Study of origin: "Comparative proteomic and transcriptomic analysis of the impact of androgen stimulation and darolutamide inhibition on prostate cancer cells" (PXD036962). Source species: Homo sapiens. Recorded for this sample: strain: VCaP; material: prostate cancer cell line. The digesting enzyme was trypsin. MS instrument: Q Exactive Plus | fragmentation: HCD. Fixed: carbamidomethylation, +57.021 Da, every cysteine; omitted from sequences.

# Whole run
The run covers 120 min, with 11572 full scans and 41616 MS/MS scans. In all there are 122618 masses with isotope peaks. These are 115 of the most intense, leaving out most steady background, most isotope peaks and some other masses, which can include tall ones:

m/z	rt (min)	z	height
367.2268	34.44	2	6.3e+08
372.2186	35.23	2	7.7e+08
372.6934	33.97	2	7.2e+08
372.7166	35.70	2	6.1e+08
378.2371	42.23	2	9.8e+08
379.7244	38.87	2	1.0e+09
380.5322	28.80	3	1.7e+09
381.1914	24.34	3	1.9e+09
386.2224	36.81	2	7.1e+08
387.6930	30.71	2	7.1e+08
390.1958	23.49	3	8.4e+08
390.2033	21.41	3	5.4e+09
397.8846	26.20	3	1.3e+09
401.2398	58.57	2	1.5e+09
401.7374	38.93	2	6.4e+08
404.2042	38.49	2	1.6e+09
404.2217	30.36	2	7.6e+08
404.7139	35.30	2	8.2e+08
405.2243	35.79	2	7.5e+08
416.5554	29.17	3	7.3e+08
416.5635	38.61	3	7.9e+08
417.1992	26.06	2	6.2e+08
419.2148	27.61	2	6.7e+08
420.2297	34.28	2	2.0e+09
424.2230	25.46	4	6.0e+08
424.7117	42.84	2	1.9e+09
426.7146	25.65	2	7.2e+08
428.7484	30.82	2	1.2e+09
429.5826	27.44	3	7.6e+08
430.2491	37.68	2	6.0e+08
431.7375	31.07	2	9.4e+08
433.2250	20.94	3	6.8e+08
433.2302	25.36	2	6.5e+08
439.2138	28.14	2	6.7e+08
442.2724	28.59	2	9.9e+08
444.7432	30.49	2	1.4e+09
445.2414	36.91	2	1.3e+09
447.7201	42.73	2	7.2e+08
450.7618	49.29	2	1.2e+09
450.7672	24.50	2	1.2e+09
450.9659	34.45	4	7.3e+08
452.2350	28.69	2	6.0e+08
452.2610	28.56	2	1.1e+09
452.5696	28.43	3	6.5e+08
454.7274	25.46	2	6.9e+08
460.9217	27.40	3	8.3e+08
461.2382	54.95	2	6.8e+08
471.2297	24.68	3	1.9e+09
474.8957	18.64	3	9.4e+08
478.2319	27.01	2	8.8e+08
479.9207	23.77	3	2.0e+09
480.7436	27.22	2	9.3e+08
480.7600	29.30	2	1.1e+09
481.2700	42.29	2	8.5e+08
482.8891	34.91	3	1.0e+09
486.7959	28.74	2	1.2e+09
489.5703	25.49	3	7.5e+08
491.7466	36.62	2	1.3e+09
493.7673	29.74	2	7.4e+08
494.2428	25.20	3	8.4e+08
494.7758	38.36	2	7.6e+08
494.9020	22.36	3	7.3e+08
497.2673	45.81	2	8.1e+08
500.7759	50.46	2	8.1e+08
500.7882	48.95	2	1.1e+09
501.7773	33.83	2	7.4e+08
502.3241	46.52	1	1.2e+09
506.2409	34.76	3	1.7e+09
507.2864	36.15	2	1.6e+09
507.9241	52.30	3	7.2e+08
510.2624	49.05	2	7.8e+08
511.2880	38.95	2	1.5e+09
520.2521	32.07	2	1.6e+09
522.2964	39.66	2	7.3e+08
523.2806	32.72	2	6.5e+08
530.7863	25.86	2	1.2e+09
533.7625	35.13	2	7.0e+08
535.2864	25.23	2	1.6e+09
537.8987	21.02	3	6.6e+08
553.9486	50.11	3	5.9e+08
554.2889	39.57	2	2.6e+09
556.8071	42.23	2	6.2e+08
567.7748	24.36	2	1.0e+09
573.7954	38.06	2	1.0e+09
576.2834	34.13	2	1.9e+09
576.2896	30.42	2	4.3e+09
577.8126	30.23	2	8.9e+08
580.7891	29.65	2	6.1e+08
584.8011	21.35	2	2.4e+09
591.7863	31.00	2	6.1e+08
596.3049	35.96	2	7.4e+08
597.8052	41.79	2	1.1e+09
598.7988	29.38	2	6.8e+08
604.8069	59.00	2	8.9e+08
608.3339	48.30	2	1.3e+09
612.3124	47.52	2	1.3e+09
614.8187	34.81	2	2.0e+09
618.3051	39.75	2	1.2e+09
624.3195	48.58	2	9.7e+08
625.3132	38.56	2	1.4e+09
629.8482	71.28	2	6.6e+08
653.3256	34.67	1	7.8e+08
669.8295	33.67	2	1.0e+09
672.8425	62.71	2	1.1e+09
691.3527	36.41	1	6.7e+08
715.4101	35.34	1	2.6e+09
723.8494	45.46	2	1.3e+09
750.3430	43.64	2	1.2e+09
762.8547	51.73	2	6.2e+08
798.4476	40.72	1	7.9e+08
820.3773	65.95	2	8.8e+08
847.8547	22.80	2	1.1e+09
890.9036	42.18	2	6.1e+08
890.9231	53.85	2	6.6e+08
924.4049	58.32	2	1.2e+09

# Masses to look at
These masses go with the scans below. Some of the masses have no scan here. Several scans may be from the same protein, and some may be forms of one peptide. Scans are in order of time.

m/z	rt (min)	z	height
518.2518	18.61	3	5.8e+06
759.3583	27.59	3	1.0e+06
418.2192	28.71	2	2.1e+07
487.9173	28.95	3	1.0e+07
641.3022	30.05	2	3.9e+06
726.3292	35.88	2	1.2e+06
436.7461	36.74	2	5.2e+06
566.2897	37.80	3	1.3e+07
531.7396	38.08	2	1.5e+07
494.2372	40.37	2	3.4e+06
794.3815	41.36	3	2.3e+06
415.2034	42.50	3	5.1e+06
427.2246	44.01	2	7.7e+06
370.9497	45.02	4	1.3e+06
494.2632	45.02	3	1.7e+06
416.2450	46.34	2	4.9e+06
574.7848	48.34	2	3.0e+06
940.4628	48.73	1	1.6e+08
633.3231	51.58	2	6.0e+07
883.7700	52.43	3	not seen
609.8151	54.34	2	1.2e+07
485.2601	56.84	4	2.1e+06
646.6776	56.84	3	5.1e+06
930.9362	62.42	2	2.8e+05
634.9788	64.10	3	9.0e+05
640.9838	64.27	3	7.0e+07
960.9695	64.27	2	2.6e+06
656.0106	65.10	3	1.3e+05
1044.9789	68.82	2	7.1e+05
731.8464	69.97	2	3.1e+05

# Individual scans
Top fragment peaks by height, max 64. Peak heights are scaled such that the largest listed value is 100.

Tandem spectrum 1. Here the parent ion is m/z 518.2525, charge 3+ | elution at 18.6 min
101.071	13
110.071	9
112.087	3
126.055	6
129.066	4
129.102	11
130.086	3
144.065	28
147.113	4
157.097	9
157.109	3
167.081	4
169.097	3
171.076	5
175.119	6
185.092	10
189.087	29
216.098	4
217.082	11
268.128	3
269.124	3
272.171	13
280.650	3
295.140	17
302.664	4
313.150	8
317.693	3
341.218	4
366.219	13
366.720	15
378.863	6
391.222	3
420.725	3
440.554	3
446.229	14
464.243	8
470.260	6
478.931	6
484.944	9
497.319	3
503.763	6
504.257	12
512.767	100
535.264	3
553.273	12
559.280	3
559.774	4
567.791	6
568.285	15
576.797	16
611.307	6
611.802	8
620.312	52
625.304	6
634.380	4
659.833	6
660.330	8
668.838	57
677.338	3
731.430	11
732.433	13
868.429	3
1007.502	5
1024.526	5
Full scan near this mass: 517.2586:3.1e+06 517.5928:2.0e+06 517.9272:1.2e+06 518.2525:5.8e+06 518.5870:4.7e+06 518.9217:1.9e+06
Fragment assignments:
175.12  y1
272.17  y2
420.73  y7++
464.24  y8++
1024.53  y9
512.77  y9++
576.80  y10++
620.31  y11++
668.84  y12++
446.23  y12+++
217.08  b2
157.11  y1-H2O
1007.50  y9-NH3
503.76  y9-H2O++
504.26  y9-NH3++
567.79  y10-H2O++
568.29  y10-NH3++
611.31  y11-H2O++
611.80  y11-NH3++
659.83  y12-H2O++
660.33  y12-NH3++
189.09  a2
157.10  internal-PS-CO
167.08  internal-PS-H2O
185.09  internal-PS
216.10  internal-SQ
295.14  internal-PSQ-H2O
313.15  internal-PSQ
391.22  internal-HRP
101.07  imm. Q
110.07  imm. H
112.09  imm. R-NH3
Interpretation: DTPSQPSSTSHRPR (very high)

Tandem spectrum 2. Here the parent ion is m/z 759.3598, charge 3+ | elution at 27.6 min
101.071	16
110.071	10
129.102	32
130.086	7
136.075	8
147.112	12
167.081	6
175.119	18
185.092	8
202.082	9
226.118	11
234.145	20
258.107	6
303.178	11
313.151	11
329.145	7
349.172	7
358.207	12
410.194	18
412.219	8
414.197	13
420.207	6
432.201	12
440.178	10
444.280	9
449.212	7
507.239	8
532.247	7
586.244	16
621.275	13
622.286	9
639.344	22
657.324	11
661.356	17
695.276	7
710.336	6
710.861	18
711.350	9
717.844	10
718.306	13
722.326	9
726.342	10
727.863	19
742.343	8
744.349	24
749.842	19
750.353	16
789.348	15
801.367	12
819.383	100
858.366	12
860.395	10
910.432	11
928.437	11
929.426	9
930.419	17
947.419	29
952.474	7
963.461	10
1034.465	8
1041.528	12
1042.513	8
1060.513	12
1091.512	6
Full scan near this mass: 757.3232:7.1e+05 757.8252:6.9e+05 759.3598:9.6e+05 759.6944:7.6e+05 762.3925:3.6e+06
Fragment assignments:
147.11  y1
234.15  y2
349.17  y3
420.21  y4
507.24  y5
621.28  y6
722.33  y7
819.38  y8
410.19  y8++
1034.47  y10
432.20  b4
657.32  b6
744.35  b7
928.44  b9
1041.53  b10
129.10  y1-H2O
130.09  y1-NH3
801.37  y8-H2O
929.43  y9-H2O
930.42  y9-NH3
313.15  b3-H2O
414.20  b4-H2O
726.34  b7-H2O
910.43  b9-H2O
167.08  internal-SP-H2O
185.09  internal-SP
202.08  internal-NS
226.12  internal-PQ
412.22  internal-PSLN
586.24  internal-PTNSAD
101.07  imm. Q
Interpretation: KSDTPQSPSLNSSQPTNSADSK (very high)

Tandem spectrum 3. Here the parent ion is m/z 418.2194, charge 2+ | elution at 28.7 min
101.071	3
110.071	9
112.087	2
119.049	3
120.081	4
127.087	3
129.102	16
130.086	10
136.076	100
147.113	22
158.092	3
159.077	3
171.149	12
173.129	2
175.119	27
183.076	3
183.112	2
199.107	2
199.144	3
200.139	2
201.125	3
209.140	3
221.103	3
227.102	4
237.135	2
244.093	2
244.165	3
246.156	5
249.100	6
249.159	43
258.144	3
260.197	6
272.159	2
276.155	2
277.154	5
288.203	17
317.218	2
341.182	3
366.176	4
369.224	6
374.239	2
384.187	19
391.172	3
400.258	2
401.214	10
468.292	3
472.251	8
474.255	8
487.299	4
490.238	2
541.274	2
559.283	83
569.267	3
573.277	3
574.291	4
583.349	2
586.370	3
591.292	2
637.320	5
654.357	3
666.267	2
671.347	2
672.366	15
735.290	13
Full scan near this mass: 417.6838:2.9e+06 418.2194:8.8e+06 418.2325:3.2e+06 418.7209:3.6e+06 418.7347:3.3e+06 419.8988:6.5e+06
Fragment assignments:
175.12  y1
401.21  y3
472.25  y4
559.28  y5
672.37  y6
277.15  b2
158.09  y1-NH3
384.19  y3-NH3
541.27  y5-H2O
654.36  y6-H2O
249.16  a2
159.08  internal-SA
173.13  internal-LS-CO
183.11  internal-LS-H2O
199.11  internal-PE-CO
201.13  internal-LS
227.10  internal-PE
272.16  internal-LSA
112.09  imm. R-NH3
136.08  imm. Y
Interpretation: YLSAPER (very high)

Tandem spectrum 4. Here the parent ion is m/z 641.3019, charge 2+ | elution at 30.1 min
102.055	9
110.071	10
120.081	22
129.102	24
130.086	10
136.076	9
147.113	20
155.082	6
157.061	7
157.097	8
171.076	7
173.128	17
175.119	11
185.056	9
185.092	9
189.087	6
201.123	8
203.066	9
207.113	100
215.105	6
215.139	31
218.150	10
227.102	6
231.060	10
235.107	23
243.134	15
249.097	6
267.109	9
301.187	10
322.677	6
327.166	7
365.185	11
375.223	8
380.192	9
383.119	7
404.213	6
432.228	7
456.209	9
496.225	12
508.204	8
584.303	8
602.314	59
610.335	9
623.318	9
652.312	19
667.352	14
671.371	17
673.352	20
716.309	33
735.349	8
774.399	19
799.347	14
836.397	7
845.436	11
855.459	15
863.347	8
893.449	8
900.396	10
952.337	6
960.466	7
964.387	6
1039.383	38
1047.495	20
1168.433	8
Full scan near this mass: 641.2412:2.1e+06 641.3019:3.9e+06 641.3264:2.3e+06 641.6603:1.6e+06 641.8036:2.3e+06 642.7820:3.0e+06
Fragment assignments:
147.11  y1
404.21  y3
602.31  y5
673.35  y6
774.40  y7
845.44  y8
960.47  y9
1047.50  y10
235.11  b2
508.20  b5
129.10  y1-H2O
130.09  y1-NH3
584.30  y5-H2O
207.11  a2
327.17  internal-PTQ
456.21  internal-PTQE
102.06  imm. E
120.08  imm. F
Interpretation: SFSDATAPTQEK (very high)

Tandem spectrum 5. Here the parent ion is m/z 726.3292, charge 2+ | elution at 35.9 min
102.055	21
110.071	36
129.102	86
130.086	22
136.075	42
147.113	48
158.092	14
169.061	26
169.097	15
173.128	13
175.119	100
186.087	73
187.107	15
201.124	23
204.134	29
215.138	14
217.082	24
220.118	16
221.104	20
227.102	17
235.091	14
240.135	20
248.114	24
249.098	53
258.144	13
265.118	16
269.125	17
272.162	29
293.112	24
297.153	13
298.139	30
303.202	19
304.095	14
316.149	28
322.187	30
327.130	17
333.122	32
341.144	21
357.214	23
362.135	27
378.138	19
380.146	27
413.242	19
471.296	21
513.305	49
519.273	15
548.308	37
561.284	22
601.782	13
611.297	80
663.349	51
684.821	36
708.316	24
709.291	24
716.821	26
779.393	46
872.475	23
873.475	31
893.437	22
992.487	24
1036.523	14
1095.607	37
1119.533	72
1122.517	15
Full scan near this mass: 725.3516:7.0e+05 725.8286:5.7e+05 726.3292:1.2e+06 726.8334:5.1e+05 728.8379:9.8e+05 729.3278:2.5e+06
Fragment assignments:
147.11  y1
204.13  y2
303.20  y3
519.27  y5
779.39  y7
893.44  y8
1119.53  y10
186.09  b2
333.12  b3
129.10  y1-H2O
130.09  y1-NH3
187.11  y2-NH3
169.06  b2-NH3
269.13  b3-CH4SO
158.09  a2
298.14  internal-SEV-H2O
316.15  internal-SEV
341.14  internal-PEN
362.14  internal-YSE-H2O
380.15  internal-YSE
102.06  imm. E
136.08  imm. Y
Interpretation: GQM(ox)PENPYSEVGK (very high)

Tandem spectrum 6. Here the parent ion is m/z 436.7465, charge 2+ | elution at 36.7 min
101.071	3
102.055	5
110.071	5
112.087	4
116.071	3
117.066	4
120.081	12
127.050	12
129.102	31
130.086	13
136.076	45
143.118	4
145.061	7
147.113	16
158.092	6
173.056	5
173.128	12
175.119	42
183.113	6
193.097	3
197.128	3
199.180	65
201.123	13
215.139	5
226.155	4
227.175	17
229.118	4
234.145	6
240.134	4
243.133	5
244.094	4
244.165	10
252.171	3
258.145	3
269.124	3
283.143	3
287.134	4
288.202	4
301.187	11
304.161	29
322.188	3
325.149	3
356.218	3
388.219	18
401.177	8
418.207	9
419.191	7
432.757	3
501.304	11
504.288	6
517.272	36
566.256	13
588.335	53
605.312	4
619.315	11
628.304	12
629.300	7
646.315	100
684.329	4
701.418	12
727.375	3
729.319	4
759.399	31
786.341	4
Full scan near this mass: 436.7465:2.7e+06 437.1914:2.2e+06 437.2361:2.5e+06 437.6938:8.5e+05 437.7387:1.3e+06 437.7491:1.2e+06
Fragment assignments:
175.12  y1
304.16  y2
418.21  y3
517.27  y4
646.32  y5
759.40  y6
227.18  b2
356.22  b3
158.09  y1-NH3
287.13  y2-NH3
401.18  y3-NH3
628.30  y5-H2O
199.18  a2
201.12  internal-EV-CO
215.14  internal-LE-CO
229.12  internal-EV
243.13  internal-LE
244.09  internal-NE
102.06  imm. E
112.09  imm. R-NH3
Interpretation: LLEVNER (very high)
Further peaks fit a co-eluting peptide: SGYFDER, charge 2, m/z 437.19; its peaks: b2 145.06, y3 419.19, y4 566.26, y5 729.32, y6 786.34

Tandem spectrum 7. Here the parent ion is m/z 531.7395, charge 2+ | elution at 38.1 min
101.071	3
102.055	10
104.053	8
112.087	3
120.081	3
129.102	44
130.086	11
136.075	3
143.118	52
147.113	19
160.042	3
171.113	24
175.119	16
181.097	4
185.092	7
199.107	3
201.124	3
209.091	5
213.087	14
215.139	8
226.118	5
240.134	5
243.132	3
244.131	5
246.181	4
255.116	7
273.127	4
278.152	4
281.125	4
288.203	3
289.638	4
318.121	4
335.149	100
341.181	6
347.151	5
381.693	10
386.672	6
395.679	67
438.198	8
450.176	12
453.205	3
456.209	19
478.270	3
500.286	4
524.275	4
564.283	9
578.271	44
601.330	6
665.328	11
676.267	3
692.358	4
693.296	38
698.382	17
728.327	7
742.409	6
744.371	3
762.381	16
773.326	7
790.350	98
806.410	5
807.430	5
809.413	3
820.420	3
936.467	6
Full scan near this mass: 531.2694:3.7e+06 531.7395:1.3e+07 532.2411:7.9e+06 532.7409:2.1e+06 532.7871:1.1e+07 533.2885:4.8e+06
Fragment assignments:
175.12  y1
335.15  y2
450.18  y3
578.27  y4
289.64  y4++
693.30  y5
347.15  y5++
790.35  y6
395.68  y6++
160.04  b1
273.13  b2
728.33  b6
318.12  y2-NH3
281.13  y4-NH3++
676.27  y5-NH3
773.33  y6-NH3
386.67  y6-H2O++
255.12  b2-H2O
185.09  internal-PD-CO
213.09  internal-PD
244.13  internal-DK
341.18  internal-PDK
456.21  internal-PDKD
104.05  imm. M
112.09  imm. R-NH3
Interpretation: (fo)-MLPDKDCR (moderate)

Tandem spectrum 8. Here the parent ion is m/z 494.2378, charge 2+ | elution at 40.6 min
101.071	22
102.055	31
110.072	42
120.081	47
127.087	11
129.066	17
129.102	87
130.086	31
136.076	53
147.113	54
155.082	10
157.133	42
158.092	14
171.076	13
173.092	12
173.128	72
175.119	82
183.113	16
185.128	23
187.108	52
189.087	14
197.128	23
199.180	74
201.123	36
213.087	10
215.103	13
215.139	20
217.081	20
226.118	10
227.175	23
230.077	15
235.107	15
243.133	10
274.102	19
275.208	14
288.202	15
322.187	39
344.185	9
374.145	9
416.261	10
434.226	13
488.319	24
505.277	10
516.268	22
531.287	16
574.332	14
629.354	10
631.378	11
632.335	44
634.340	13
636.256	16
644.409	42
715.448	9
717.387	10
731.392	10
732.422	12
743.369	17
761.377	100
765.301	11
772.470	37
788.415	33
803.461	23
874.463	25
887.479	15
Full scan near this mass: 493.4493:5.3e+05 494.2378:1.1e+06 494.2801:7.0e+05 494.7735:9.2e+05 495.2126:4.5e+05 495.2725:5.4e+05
Fragment assignments:
175.12  y1
322.19  y2
344.19  y5++
230.08  b3
158.09  y1-NH3
110.07  imm. H
120.08  imm. F
Interpretation: N(deam)GGAHLDFR (very low)

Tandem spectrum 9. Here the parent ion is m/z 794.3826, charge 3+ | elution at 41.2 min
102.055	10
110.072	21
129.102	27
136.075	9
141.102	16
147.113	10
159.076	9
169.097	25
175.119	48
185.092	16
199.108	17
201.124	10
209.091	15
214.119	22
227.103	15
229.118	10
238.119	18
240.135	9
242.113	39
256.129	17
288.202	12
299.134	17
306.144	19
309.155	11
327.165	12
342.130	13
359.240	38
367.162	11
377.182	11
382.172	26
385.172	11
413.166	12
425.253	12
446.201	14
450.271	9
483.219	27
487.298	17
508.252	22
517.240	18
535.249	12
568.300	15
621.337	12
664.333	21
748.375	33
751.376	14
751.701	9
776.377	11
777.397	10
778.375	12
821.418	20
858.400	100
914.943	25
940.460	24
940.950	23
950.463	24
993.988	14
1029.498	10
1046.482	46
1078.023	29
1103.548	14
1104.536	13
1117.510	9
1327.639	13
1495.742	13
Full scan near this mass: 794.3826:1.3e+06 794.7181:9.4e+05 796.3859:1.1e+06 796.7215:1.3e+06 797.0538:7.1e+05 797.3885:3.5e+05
Fragment assignments:
175.12  y1
487.30  y5
858.40  y17++
914.94  y18++
950.46  y19++
1029.50  y21++
1078.02  y22++
227.10  b2
209.09  b2-H2O
306.14  b3-H2O
377.18  b4-H2O
535.25  b6-H2O
102.06  a1
199.11  a2
238.12  internal-PAS-H2O
242.11  internal-PGS
256.13  internal-PAS
327.17  internal-PASA
Interpretation: EPPASALPGSQAADSDREDAAVAR (high)

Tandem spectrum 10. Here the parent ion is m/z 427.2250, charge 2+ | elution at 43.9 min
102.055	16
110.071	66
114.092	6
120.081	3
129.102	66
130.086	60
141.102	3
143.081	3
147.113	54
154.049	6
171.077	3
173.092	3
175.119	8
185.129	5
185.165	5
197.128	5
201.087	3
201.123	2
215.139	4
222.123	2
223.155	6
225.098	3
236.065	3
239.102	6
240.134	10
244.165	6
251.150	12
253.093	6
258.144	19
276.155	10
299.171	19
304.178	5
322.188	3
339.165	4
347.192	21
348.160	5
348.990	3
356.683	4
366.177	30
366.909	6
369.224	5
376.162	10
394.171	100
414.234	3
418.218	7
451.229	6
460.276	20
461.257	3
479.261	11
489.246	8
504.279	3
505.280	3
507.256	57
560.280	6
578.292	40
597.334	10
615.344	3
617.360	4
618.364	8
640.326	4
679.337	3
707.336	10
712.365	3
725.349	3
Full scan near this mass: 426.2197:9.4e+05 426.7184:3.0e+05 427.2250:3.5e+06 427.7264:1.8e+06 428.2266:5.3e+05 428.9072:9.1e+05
Fragment assignments:
147.11  y1
276.16  y2
347.19  y3
460.28  y4
597.33  y5
299.17  y5++
712.37  y6
356.68  y6++
394.17  b3
507.26  b4
578.29  b5
707.34  b6
129.10  y1-H2O
130.09  y1-NH3
258.14  y2-H2O
239.10  b2-H2O
376.16  b3-H2O
489.25  b4-H2O
560.28  b5-H2O
114.09  a1
366.18  a3
479.26  a4
679.34  a6
418.22  precursor-H2O++
173.09  internal-AE-CO
185.13  internal-LA
201.09  internal-AE
223.16  internal-HL-CO
225.10  internal-DH-CO
251.15  internal-HL
253.09  internal-DH
322.19  internal-HLA
451.23  internal-HLAE
102.06  imm. E
110.07  imm. H
Interpretation: (fo)-LDHLAEK (high)

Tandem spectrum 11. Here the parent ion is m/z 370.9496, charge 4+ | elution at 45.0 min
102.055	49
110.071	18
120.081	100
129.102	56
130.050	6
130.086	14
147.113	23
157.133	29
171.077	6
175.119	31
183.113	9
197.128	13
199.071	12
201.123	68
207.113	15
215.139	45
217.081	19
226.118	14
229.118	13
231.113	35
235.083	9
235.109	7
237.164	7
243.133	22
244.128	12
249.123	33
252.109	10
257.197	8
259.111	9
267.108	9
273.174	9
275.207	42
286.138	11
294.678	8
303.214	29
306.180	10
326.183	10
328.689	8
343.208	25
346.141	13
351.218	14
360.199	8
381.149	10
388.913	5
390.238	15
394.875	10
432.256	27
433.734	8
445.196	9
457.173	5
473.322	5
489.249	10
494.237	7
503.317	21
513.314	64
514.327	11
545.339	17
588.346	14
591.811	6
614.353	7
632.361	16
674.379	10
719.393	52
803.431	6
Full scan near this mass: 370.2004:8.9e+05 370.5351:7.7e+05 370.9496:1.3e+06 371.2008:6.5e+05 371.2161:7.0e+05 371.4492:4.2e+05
Fragment assignments:
175.12  y1
303.21  y2
432.26  y3
545.34  y4
273.17  y4++
674.38  y5
803.43  y6
591.81  y9++
394.88  y9+++
328.69  y5-H2O++
157.13  a2
102.06  imm. E
110.07  imm. H
Interpretation: ALNHEIEELEKR (very high)
Further peaks fit a co-eluting peptide: IEFSELDKK, charge 3, m/z 370.20; its peaks: y1 147.11, b2 243.13, y2 275.21, y3 390.24, y4 503.32, y5 632.36, y6 719.39

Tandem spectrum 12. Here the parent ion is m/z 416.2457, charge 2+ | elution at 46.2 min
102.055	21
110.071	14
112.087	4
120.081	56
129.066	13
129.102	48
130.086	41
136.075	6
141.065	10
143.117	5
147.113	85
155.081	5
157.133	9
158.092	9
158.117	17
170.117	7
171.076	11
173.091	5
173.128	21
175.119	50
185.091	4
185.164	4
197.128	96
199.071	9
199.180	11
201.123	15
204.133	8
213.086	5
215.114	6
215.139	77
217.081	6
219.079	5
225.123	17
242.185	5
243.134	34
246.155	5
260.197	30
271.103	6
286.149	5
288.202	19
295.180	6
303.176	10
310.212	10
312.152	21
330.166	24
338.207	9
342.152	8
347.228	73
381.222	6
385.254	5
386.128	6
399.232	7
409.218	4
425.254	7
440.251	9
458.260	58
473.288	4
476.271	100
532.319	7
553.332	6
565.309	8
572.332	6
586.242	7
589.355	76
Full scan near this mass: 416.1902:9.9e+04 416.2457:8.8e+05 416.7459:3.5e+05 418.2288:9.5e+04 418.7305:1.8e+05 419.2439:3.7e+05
Fragment assignments:
147.11  y1
260.20  y2
347.23  y3
476.27  y4
589.36  y5
295.18  y5++
243.13  b2
129.10  y1-H2O
130.09  y1-NH3
242.19  y2-H2O
458.26  y4-H2O
572.33  y5-NH3
225.12  b2-H2O
338.21  b3-H2O
102.06  a1
215.14  a2
173.13  internal-SI-CO
199.07  internal-ES-H2O
201.12  internal-SI
217.08  internal-ES
330.17  internal-IES
Interpretation: ELIESIK (low); else EIIESLK (low)
Leucine and isoleucine cannot be told apart here.

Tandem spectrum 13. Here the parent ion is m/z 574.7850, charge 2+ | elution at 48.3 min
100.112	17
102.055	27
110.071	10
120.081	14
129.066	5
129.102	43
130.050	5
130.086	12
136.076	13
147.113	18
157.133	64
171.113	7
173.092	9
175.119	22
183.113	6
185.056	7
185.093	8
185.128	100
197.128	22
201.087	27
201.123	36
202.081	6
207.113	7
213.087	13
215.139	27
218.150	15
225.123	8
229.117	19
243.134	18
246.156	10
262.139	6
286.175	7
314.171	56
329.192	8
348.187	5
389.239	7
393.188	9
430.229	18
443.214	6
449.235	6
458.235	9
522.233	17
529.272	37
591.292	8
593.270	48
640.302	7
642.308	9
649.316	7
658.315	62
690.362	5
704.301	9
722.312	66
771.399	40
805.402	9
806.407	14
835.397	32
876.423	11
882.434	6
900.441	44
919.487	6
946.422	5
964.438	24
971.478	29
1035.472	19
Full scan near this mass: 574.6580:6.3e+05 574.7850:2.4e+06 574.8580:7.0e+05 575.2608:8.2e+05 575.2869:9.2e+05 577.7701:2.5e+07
Fragment assignments:
175.12  y1
246.16  y2
393.19  y3
522.23  y4
593.27  y5
722.31  y6
835.40  y7
964.44  y8
1035.47  y9
185.13  b2
314.17  b3
329.19  y3-CH4SO
458.24  y4-CH4SO
529.27  y5-CH4SO
658.32  y6-CH4SO
704.30  y6-H2O
771.40  y7-CH4SO
900.44  y8-CH4SO
946.42  y8-H2O
971.48  y9-CH4SO
157.13  a2
286.18  a3
443.21  internal-AEIE
102.06  imm. E
Interpretation: IAEIEAEM(ox)AR (very high)
Further peaks fit a co-eluting peptide: DIIGVAETGSGK, charge 2, m/z 573.80; its peaks: y1 147.11, b2 229.12, y4 348.19, y5 449.24, y7 649.32, y9 805.40

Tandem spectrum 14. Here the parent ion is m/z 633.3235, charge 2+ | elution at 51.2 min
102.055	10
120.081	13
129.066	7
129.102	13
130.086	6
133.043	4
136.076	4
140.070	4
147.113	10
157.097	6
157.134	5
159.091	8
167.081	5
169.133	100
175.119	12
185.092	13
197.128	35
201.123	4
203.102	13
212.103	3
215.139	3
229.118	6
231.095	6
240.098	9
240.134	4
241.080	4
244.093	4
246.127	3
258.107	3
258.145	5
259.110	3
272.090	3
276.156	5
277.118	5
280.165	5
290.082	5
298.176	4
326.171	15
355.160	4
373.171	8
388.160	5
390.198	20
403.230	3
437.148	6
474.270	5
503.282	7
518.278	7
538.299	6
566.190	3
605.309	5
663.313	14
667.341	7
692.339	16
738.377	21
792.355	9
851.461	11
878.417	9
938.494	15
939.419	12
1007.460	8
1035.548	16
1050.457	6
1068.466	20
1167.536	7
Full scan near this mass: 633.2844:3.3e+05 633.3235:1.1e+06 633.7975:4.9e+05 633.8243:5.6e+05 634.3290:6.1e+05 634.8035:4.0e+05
Fragment assignments:
175.12  y1
538.30  y4
667.34  y5
738.38  y6
851.46  y7
938.49  y8
1035.55  y9
518.28  y9++
231.10  b2
203.10  a2
102.06  imm. E
136.08  imm. Y
Interpretation: TEPSIAEYTVR (very high)

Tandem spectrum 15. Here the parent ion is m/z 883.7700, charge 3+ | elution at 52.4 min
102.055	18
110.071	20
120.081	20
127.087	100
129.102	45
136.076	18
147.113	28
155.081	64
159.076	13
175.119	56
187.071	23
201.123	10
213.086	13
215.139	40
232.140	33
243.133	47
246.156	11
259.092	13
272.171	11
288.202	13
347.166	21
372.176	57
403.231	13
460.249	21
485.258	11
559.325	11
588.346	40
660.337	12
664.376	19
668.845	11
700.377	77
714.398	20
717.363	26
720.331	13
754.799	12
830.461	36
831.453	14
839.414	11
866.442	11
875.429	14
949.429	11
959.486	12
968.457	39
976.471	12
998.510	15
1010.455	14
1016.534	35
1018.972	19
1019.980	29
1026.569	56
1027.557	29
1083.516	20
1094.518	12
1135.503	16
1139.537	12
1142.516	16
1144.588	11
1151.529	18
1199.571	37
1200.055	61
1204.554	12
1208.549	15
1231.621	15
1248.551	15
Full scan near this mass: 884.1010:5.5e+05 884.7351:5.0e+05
Fragment assignments:
175.12  y1
403.23  y3
588.35  y5
830.46  y7
1016.53  y9
1144.59  y10
1231.62  y11
968.46  y17++
1018.97  y18++
243.13  b2
372.18  b3
485.26  b4
714.40  b6
998.51  y9-H2O
1010.46  y18-NH3++
215.14  a2
102.06  imm. E
120.08  imm. F
Interpretation: IEEIKTPDSFEESQGEEIGKVER (very high)

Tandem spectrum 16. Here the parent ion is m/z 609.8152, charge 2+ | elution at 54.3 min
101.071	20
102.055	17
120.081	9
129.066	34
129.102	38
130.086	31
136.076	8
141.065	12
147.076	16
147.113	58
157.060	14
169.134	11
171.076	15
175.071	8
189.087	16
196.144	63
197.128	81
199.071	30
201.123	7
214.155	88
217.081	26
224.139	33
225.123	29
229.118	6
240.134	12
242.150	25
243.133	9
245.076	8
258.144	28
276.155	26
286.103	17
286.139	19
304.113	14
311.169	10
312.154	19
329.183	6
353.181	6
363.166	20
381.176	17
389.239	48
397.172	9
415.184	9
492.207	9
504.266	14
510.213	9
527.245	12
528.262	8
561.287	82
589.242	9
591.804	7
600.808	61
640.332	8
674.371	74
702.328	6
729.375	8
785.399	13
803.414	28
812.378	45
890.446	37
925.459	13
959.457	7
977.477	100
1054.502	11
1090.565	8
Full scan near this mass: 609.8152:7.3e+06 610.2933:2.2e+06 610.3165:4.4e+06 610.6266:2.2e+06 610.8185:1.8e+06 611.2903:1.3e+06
Fragment assignments:
147.11  y1
276.16  y2
389.24  y3
504.27  y4
561.29  y5
674.37  y6
803.41  y7
890.45  y8
977.48  y9
1090.57  y10
242.15  b2
329.18  b3
129.10  y1-H2O
130.09  y1-NH3
258.14  y2-H2O
785.40  y7-H2O
224.14  b2-H2O
225.12  b2-NH3
311.17  b3-H2O
312.15  b3-NH3
527.25  b5-H2O
640.33  b6-H2O
812.38  b8-H2O
925.46  b9-H2O
1054.50  b10-H2O
101.07  a1
214.16  a2
600.81  precursor-H2O++
147.08  internal-SS-CO
157.06  internal-SS-H2O
175.07  internal-SS
189.09  internal-SE-CO
199.07  internal-SE-H2O
201.12  internal-LS
217.08  internal-SE
229.12  internal-DL
243.13  internal-EL
286.10  internal-SSE-H2O
286.14  internal-LGD
304.11  internal-SSE
415.18  internal-ELGD
102.06  imm. E
Interpretation: QLSSELGDLEK (very high)

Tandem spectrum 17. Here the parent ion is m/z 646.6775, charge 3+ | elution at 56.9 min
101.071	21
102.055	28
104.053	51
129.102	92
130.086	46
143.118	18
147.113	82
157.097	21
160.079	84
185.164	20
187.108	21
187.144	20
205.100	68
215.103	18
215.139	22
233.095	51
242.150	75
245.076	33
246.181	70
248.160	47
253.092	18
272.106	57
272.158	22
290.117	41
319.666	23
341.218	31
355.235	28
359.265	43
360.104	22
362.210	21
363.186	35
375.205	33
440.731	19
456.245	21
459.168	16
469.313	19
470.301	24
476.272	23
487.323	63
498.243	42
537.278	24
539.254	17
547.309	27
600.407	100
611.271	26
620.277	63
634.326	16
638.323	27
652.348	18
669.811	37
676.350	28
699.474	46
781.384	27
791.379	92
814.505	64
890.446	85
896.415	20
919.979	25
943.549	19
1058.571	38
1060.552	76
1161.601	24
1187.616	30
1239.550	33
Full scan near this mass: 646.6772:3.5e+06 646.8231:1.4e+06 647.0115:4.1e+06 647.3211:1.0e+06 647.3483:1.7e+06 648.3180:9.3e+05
Fragment assignments:
147.11  y1
246.18  y2
359.27  y3
487.32  y4
600.41  y5
699.47  y6
814.51  y7
943.55  y8
1058.57  y9
1187.62  y10
919.98  y16++
157.10  b2
537.28  b5
638.32  b6
319.67  b6++
440.73  b8++
498.24  b9++
1239.55  b11
620.28  b11++
669.81  b12++
130.09  y1-NH3
469.31  y4-H2O
470.30  y4-NH3
611.27  b11-H2O++
781.38  b14-H2O++
129.10  a2
187.11  internal-DV-CO
187.14  internal-TL-CO
215.10  internal-DV
215.14  internal-TL
242.15  internal-IQ
245.08  internal-ED
253.09  internal-DH
341.22  internal-VIQ
355.24  internal-IQI
360.10  internal-DED
456.25  internal-DVIQ
459.17  internal-DEDV
101.07  imm. Q
102.06  imm. E
Interpretation: VGKDHTLEDEDVIQIVK (very high)
Further peaks fit a co-eluting peptide: MTGLVDEAIDTK, charge 2, m/z 646.82; its peaks: b2 233.10, y2 248.16, b3 290.12, y3 363.19, y4 476.27, y5 547.31, y6 676.35, y7 791.38, y8 890.45, y10 1060.55, y11 1161.60

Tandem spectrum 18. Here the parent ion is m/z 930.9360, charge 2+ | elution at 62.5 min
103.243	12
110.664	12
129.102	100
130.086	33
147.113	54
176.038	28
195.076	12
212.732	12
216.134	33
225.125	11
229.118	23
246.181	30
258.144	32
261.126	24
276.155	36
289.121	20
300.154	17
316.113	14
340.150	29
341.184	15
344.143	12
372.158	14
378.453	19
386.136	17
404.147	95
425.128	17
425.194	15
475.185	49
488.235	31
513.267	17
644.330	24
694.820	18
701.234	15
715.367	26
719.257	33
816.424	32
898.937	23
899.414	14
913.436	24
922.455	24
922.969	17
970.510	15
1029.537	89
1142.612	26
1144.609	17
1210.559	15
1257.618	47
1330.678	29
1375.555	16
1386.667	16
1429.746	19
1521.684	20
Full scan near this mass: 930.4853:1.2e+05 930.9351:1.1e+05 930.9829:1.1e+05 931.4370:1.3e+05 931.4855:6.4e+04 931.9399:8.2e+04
Fragment assignments:
147.11  y1
276.16  y2
488.24  y4
644.33  y5
715.37  y6
816.42  y7
1029.54  y9
1142.61  y10
1257.62  y11
1386.67  y12
176.04  b1
289.12  b2
404.15  b3
475.19  b4
719.26  b6
129.10  y1-H2O
130.09  y1-NH3
258.14  y2-H2O
913.44  y8-NH3
225.13  b2-CH4SO
340.15  b3-CH4SO
386.14  b3-H2O
701.23  b6-H2O
261.13  a2
898.94  precursor-CH4SO++
229.12  internal-LD
300.15  internal-LDA
316.11  internal-DAE
Interpretation: (fo)-M(ox)LDAEDIVNTARPDEK (high)

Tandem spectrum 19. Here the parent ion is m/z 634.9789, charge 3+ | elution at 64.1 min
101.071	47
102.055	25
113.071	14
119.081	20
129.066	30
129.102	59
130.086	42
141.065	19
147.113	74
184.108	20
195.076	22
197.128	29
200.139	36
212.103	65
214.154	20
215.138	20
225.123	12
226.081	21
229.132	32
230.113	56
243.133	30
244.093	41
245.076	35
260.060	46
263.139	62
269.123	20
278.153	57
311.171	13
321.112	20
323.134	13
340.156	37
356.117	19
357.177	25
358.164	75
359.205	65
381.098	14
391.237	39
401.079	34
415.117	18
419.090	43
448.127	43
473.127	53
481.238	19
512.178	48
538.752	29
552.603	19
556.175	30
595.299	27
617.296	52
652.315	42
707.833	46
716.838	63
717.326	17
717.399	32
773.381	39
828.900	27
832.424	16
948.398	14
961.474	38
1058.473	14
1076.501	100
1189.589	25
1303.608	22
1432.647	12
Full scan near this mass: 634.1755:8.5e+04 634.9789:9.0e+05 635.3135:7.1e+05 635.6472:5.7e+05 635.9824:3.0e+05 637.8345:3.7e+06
Fragment assignments:
147.11  y1
717.40  y6
359.21  y6++
832.42  y7
961.47  y8
481.24  y8++
1076.50  y9
538.75  y9++
1189.59  y10
595.30  y10++
652.32  y11++
716.84  y12++
773.38  y13++
129.07  b2
230.11  b3
129.10  y1-H2O
130.09  y1-NH3
707.83  y12-H2O++
828.90  y14-NH3++
212.10  b3-H2O
101.07  a2
215.14  internal-IE-CO
225.12  internal-IE-H2O
226.08  internal-EN-H2O
243.13  internal-IE
244.09  internal-EN
245.08  internal-DE
357.18  internal-IEN
102.06  imm. E
Interpretation: AGTQIENIDEDFRD(-h2o)GLK (moderate)

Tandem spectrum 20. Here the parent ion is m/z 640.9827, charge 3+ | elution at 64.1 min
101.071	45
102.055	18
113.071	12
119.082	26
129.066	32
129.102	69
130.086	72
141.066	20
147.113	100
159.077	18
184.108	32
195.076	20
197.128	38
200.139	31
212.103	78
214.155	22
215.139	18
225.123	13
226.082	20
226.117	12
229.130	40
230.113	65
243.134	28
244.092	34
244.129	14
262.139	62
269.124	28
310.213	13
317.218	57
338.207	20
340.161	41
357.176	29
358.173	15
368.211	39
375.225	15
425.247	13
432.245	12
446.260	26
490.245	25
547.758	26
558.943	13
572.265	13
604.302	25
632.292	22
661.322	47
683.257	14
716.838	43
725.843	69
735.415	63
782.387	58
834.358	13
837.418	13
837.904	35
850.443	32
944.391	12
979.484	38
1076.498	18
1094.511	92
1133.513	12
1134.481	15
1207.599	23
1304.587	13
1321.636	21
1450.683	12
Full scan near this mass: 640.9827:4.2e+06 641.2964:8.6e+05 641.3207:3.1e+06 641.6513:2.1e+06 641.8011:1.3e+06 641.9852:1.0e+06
Fragment assignments:
147.11  y1
317.22  y3
432.25  y4
735.42  y6
368.21  y6++
850.44  y7
979.48  y8
490.25  y8++
1094.51  y9
547.76  y9++
1207.60  y10
604.30  y10++
1321.64  y11
661.32  y11++
1450.68  y12
725.84  y12++
782.39  y13++
129.07  b2
230.11  b3
358.17  b4
129.10  y1-H2O
130.09  y1-NH3
1076.50  y9-H2O
716.84  y12-H2O++
837.90  y14-NH3++
212.10  b3-H2O
340.16  b4-H2O
101.07  a2
141.07  internal-GT-H2O
159.08  internal-GT
215.14  internal-IE-CO
225.12  internal-IE-H2O
226.08  internal-EN-H2O
243.13  internal-IE
244.09  internal-EN
357.18  internal-IEN
102.06  imm. E
Interpretation: AGTQIENIDEDFRDGLK (very high)

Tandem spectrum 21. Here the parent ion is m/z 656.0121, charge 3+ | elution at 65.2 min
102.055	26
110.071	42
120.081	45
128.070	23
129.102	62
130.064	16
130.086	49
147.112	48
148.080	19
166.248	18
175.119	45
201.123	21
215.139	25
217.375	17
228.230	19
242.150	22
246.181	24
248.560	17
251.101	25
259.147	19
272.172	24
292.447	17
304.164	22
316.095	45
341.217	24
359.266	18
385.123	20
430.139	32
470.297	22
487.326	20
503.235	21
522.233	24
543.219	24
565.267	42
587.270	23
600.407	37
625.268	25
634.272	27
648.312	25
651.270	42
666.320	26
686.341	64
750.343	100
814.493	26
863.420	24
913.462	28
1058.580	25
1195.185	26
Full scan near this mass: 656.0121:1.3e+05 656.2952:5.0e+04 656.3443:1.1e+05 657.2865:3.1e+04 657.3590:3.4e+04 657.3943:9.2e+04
Against scan 17, the neutral mass is about 28.00 Da heavier. The peaks in common include that scan's y1, y2, y3, y4, y5, y7 and y9. Shifted by that mass, divided by the ion's charge: that scan's b5 to 565.27, b6 to 666.32, b11++ to 634.27.
Fragment assignments:
147.11  y1
246.18  y2
359.27  y3
487.33  y4
600.41  y5
814.49  y7
1058.58  y9
128.07  b1
565.27  b5
666.32  b6
634.27  b11++
129.10  y1-H2O
130.09  y1-NH3
470.30  y4-NH3
648.31  b6-H2O
503.24  b9-H2O++
625.27  b11-H2O++
341.22  internal-VIQ
102.06  imm. E
110.07  imm. H
Interpretation: (fo)-VGKDHTLEDEDVIQIVK (high)

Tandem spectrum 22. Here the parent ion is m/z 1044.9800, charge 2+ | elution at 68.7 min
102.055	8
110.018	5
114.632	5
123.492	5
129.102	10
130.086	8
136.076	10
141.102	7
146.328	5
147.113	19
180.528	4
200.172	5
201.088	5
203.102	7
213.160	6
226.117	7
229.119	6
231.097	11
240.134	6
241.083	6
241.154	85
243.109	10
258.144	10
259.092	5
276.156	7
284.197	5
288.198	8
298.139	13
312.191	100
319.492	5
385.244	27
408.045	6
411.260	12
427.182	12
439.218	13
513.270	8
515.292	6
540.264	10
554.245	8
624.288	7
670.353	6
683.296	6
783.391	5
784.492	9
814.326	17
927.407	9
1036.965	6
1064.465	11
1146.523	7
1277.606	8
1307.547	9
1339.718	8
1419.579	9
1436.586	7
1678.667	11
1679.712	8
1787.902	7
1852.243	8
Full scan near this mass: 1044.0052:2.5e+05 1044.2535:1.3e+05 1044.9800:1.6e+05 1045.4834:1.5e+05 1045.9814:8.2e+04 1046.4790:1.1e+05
Fragment assignments:
147.11  y1
276.16  y2
439.22  y3
554.25  y4
683.30  y5
814.33  y6
927.41  y7
1064.47  y8
1307.55  y10
1436.59  y11
241.15  b2
312.19  b3
411.26  b4
129.10  y1-H2O
130.09  y1-NH3
258.14  y2-H2O
1419.58  y11-NH3
213.16  a2
284.20  a3
243.11  internal-NQ
102.06  imm. E
136.08  imm. Y
Interpretation: (fo)-VLAVNQENEHLMEDYEK (high)

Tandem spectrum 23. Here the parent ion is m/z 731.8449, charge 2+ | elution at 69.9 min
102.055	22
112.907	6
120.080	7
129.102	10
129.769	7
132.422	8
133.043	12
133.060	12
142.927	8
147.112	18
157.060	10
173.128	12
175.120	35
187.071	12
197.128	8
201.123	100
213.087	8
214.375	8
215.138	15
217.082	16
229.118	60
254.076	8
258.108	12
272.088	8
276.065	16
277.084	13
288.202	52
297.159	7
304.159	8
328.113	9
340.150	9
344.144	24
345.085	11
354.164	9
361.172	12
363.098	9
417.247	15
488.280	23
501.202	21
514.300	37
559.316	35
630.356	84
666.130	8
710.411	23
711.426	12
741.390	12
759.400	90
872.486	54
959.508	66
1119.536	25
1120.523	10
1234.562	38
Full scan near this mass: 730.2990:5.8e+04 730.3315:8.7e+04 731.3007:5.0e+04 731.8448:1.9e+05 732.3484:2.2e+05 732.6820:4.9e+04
Fragment assignments:
175.12  y1
288.20  y2
417.25  y3
488.28  y4
559.32  y5
630.36  y6
759.40  y7
872.49  y8
959.51  y9
1119.54  y10
1234.56  y11
229.12  b2
344.14  b3
741.39  y7-H2O
201.12  a2
276.07  internal-DC
345.09  internal-DCS-H2O
363.10  internal-DCS
102.06  imm. E
133.04  imm. C(cam)
Interpretation: DLDCSLEAAAELR (very high)

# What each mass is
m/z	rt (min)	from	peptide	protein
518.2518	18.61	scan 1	DTPSQPSSTSHRPR	WDFY3
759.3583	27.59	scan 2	KSDTPQSPSLNSSQPTNSADSK	SHANK2
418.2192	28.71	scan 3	YLSAPER	NKX3-1 (or a close relative)
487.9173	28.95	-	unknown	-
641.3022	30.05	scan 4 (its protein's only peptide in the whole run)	SFSDATAPTQEK	AFF1 (rests on one peptide)
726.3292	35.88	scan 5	GQM(ox)PENPYSEVGK	SHANK2
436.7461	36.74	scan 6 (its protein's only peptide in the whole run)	LLEVNER	MRM2 (rests on one peptide)
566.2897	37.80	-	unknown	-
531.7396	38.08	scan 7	(fo)-MLPDKDCR (uncertain)	CFL1, if the peptide is right
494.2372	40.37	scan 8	N(deam)GGAHLDFR (only a guess)	SHANK2 (or a close relative), if the peptide is right
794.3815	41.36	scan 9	EPPASALPGSQAADSDREDAAVAR	SNAPC3
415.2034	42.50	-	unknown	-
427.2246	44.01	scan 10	(fo)-LDHLAEK	ACTN4 (or a close relative)
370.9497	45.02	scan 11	ALNHEIEELEKR	SMC2
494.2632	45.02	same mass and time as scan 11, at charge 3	ALNHEIEELEKR	SMC2
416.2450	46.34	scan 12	ELIESIK (I or L uncertain)	CARMIL1 (or a close relative)
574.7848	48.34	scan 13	IAEIEAEM(ox)AR	DRG1
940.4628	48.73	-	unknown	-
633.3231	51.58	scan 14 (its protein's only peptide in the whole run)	TEPSIAEYTVR	DNAJC3 (rests on one peptide)
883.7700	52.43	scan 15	IEEIKTPDSFEESQGEEIGKVER	CARMIL1
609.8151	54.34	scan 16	QLSSELGDLEK	NKX3-1
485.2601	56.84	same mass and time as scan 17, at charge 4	VGKDHTLEDEDVIQIVK	DRG1
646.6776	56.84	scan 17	VGKDHTLEDEDVIQIVK	DRG1
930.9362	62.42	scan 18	(fo)-M(ox)LDAEDIVNTARPDEK	ACTN4
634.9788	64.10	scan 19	AGTQIENIDEDFRD(-h2o)GLK (uncertain)	ACTN4, if the peptide is right
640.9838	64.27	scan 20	AGTQIENIDEDFRDGLK	ACTN4
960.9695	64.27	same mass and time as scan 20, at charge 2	AGTQIENIDEDFRDGLK	ACTN4
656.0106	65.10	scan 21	(fo)-VGKDHTLEDEDVIQIVK	DRG1
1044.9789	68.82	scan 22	(fo)-VLAVNQENEHLMEDYEK	ACTN4
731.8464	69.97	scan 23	DLDCSLEAAAELR	SNAPC3

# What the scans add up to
- Scans 2 and 5: 2 peptides of SH3 and multiple ankyrin repeat domains protein 2 (SHANK2, Q9UPX8). These scans cover residues 982-994 and 1442-1463 of its 1849 residues. Scan 8 may belong here too.
- Scans 3 and 16: 2 peptides of Homeobox protein Nkx-3.1 (NKX3-1, Q99801). These scans cover residues 148-154 and 183-193 of its 234 residues. 1 of the peptides could also come from a close relative.
- Scans 9 and 23: 2 peptides of snRNA-activating protein complex subunit 3 (SNAPC3, Q92966). These scans cover residues 65-101 of its 411 residues.
- Scans 10, 18, 20 and 22: 4 peptides of Alpha-actinin-4 (ACTN4, O43707). These scans cover residues 67-83, 240-255, 284-300 and 411-417 of its 911 residues. 1 of the peptides could also come from a close relative. Scan 19 may belong here too.
- Scans 12 and 15: 2 peptides of F-actin-uncapping protein LRRC16A (CARMIL1, Q5VZK9). These scans cover residues 11-17 and 1123-1145 of its 1371 residues. 1 of the peptides could also come from a close relative.
- Scans 13, 17 and 21: 2 peptides of Developmentally-regulated GTP-binding protein 1 (DRG1, Q9Y295). These scans cover residues 8-17 and 350-366 of its 367 residues.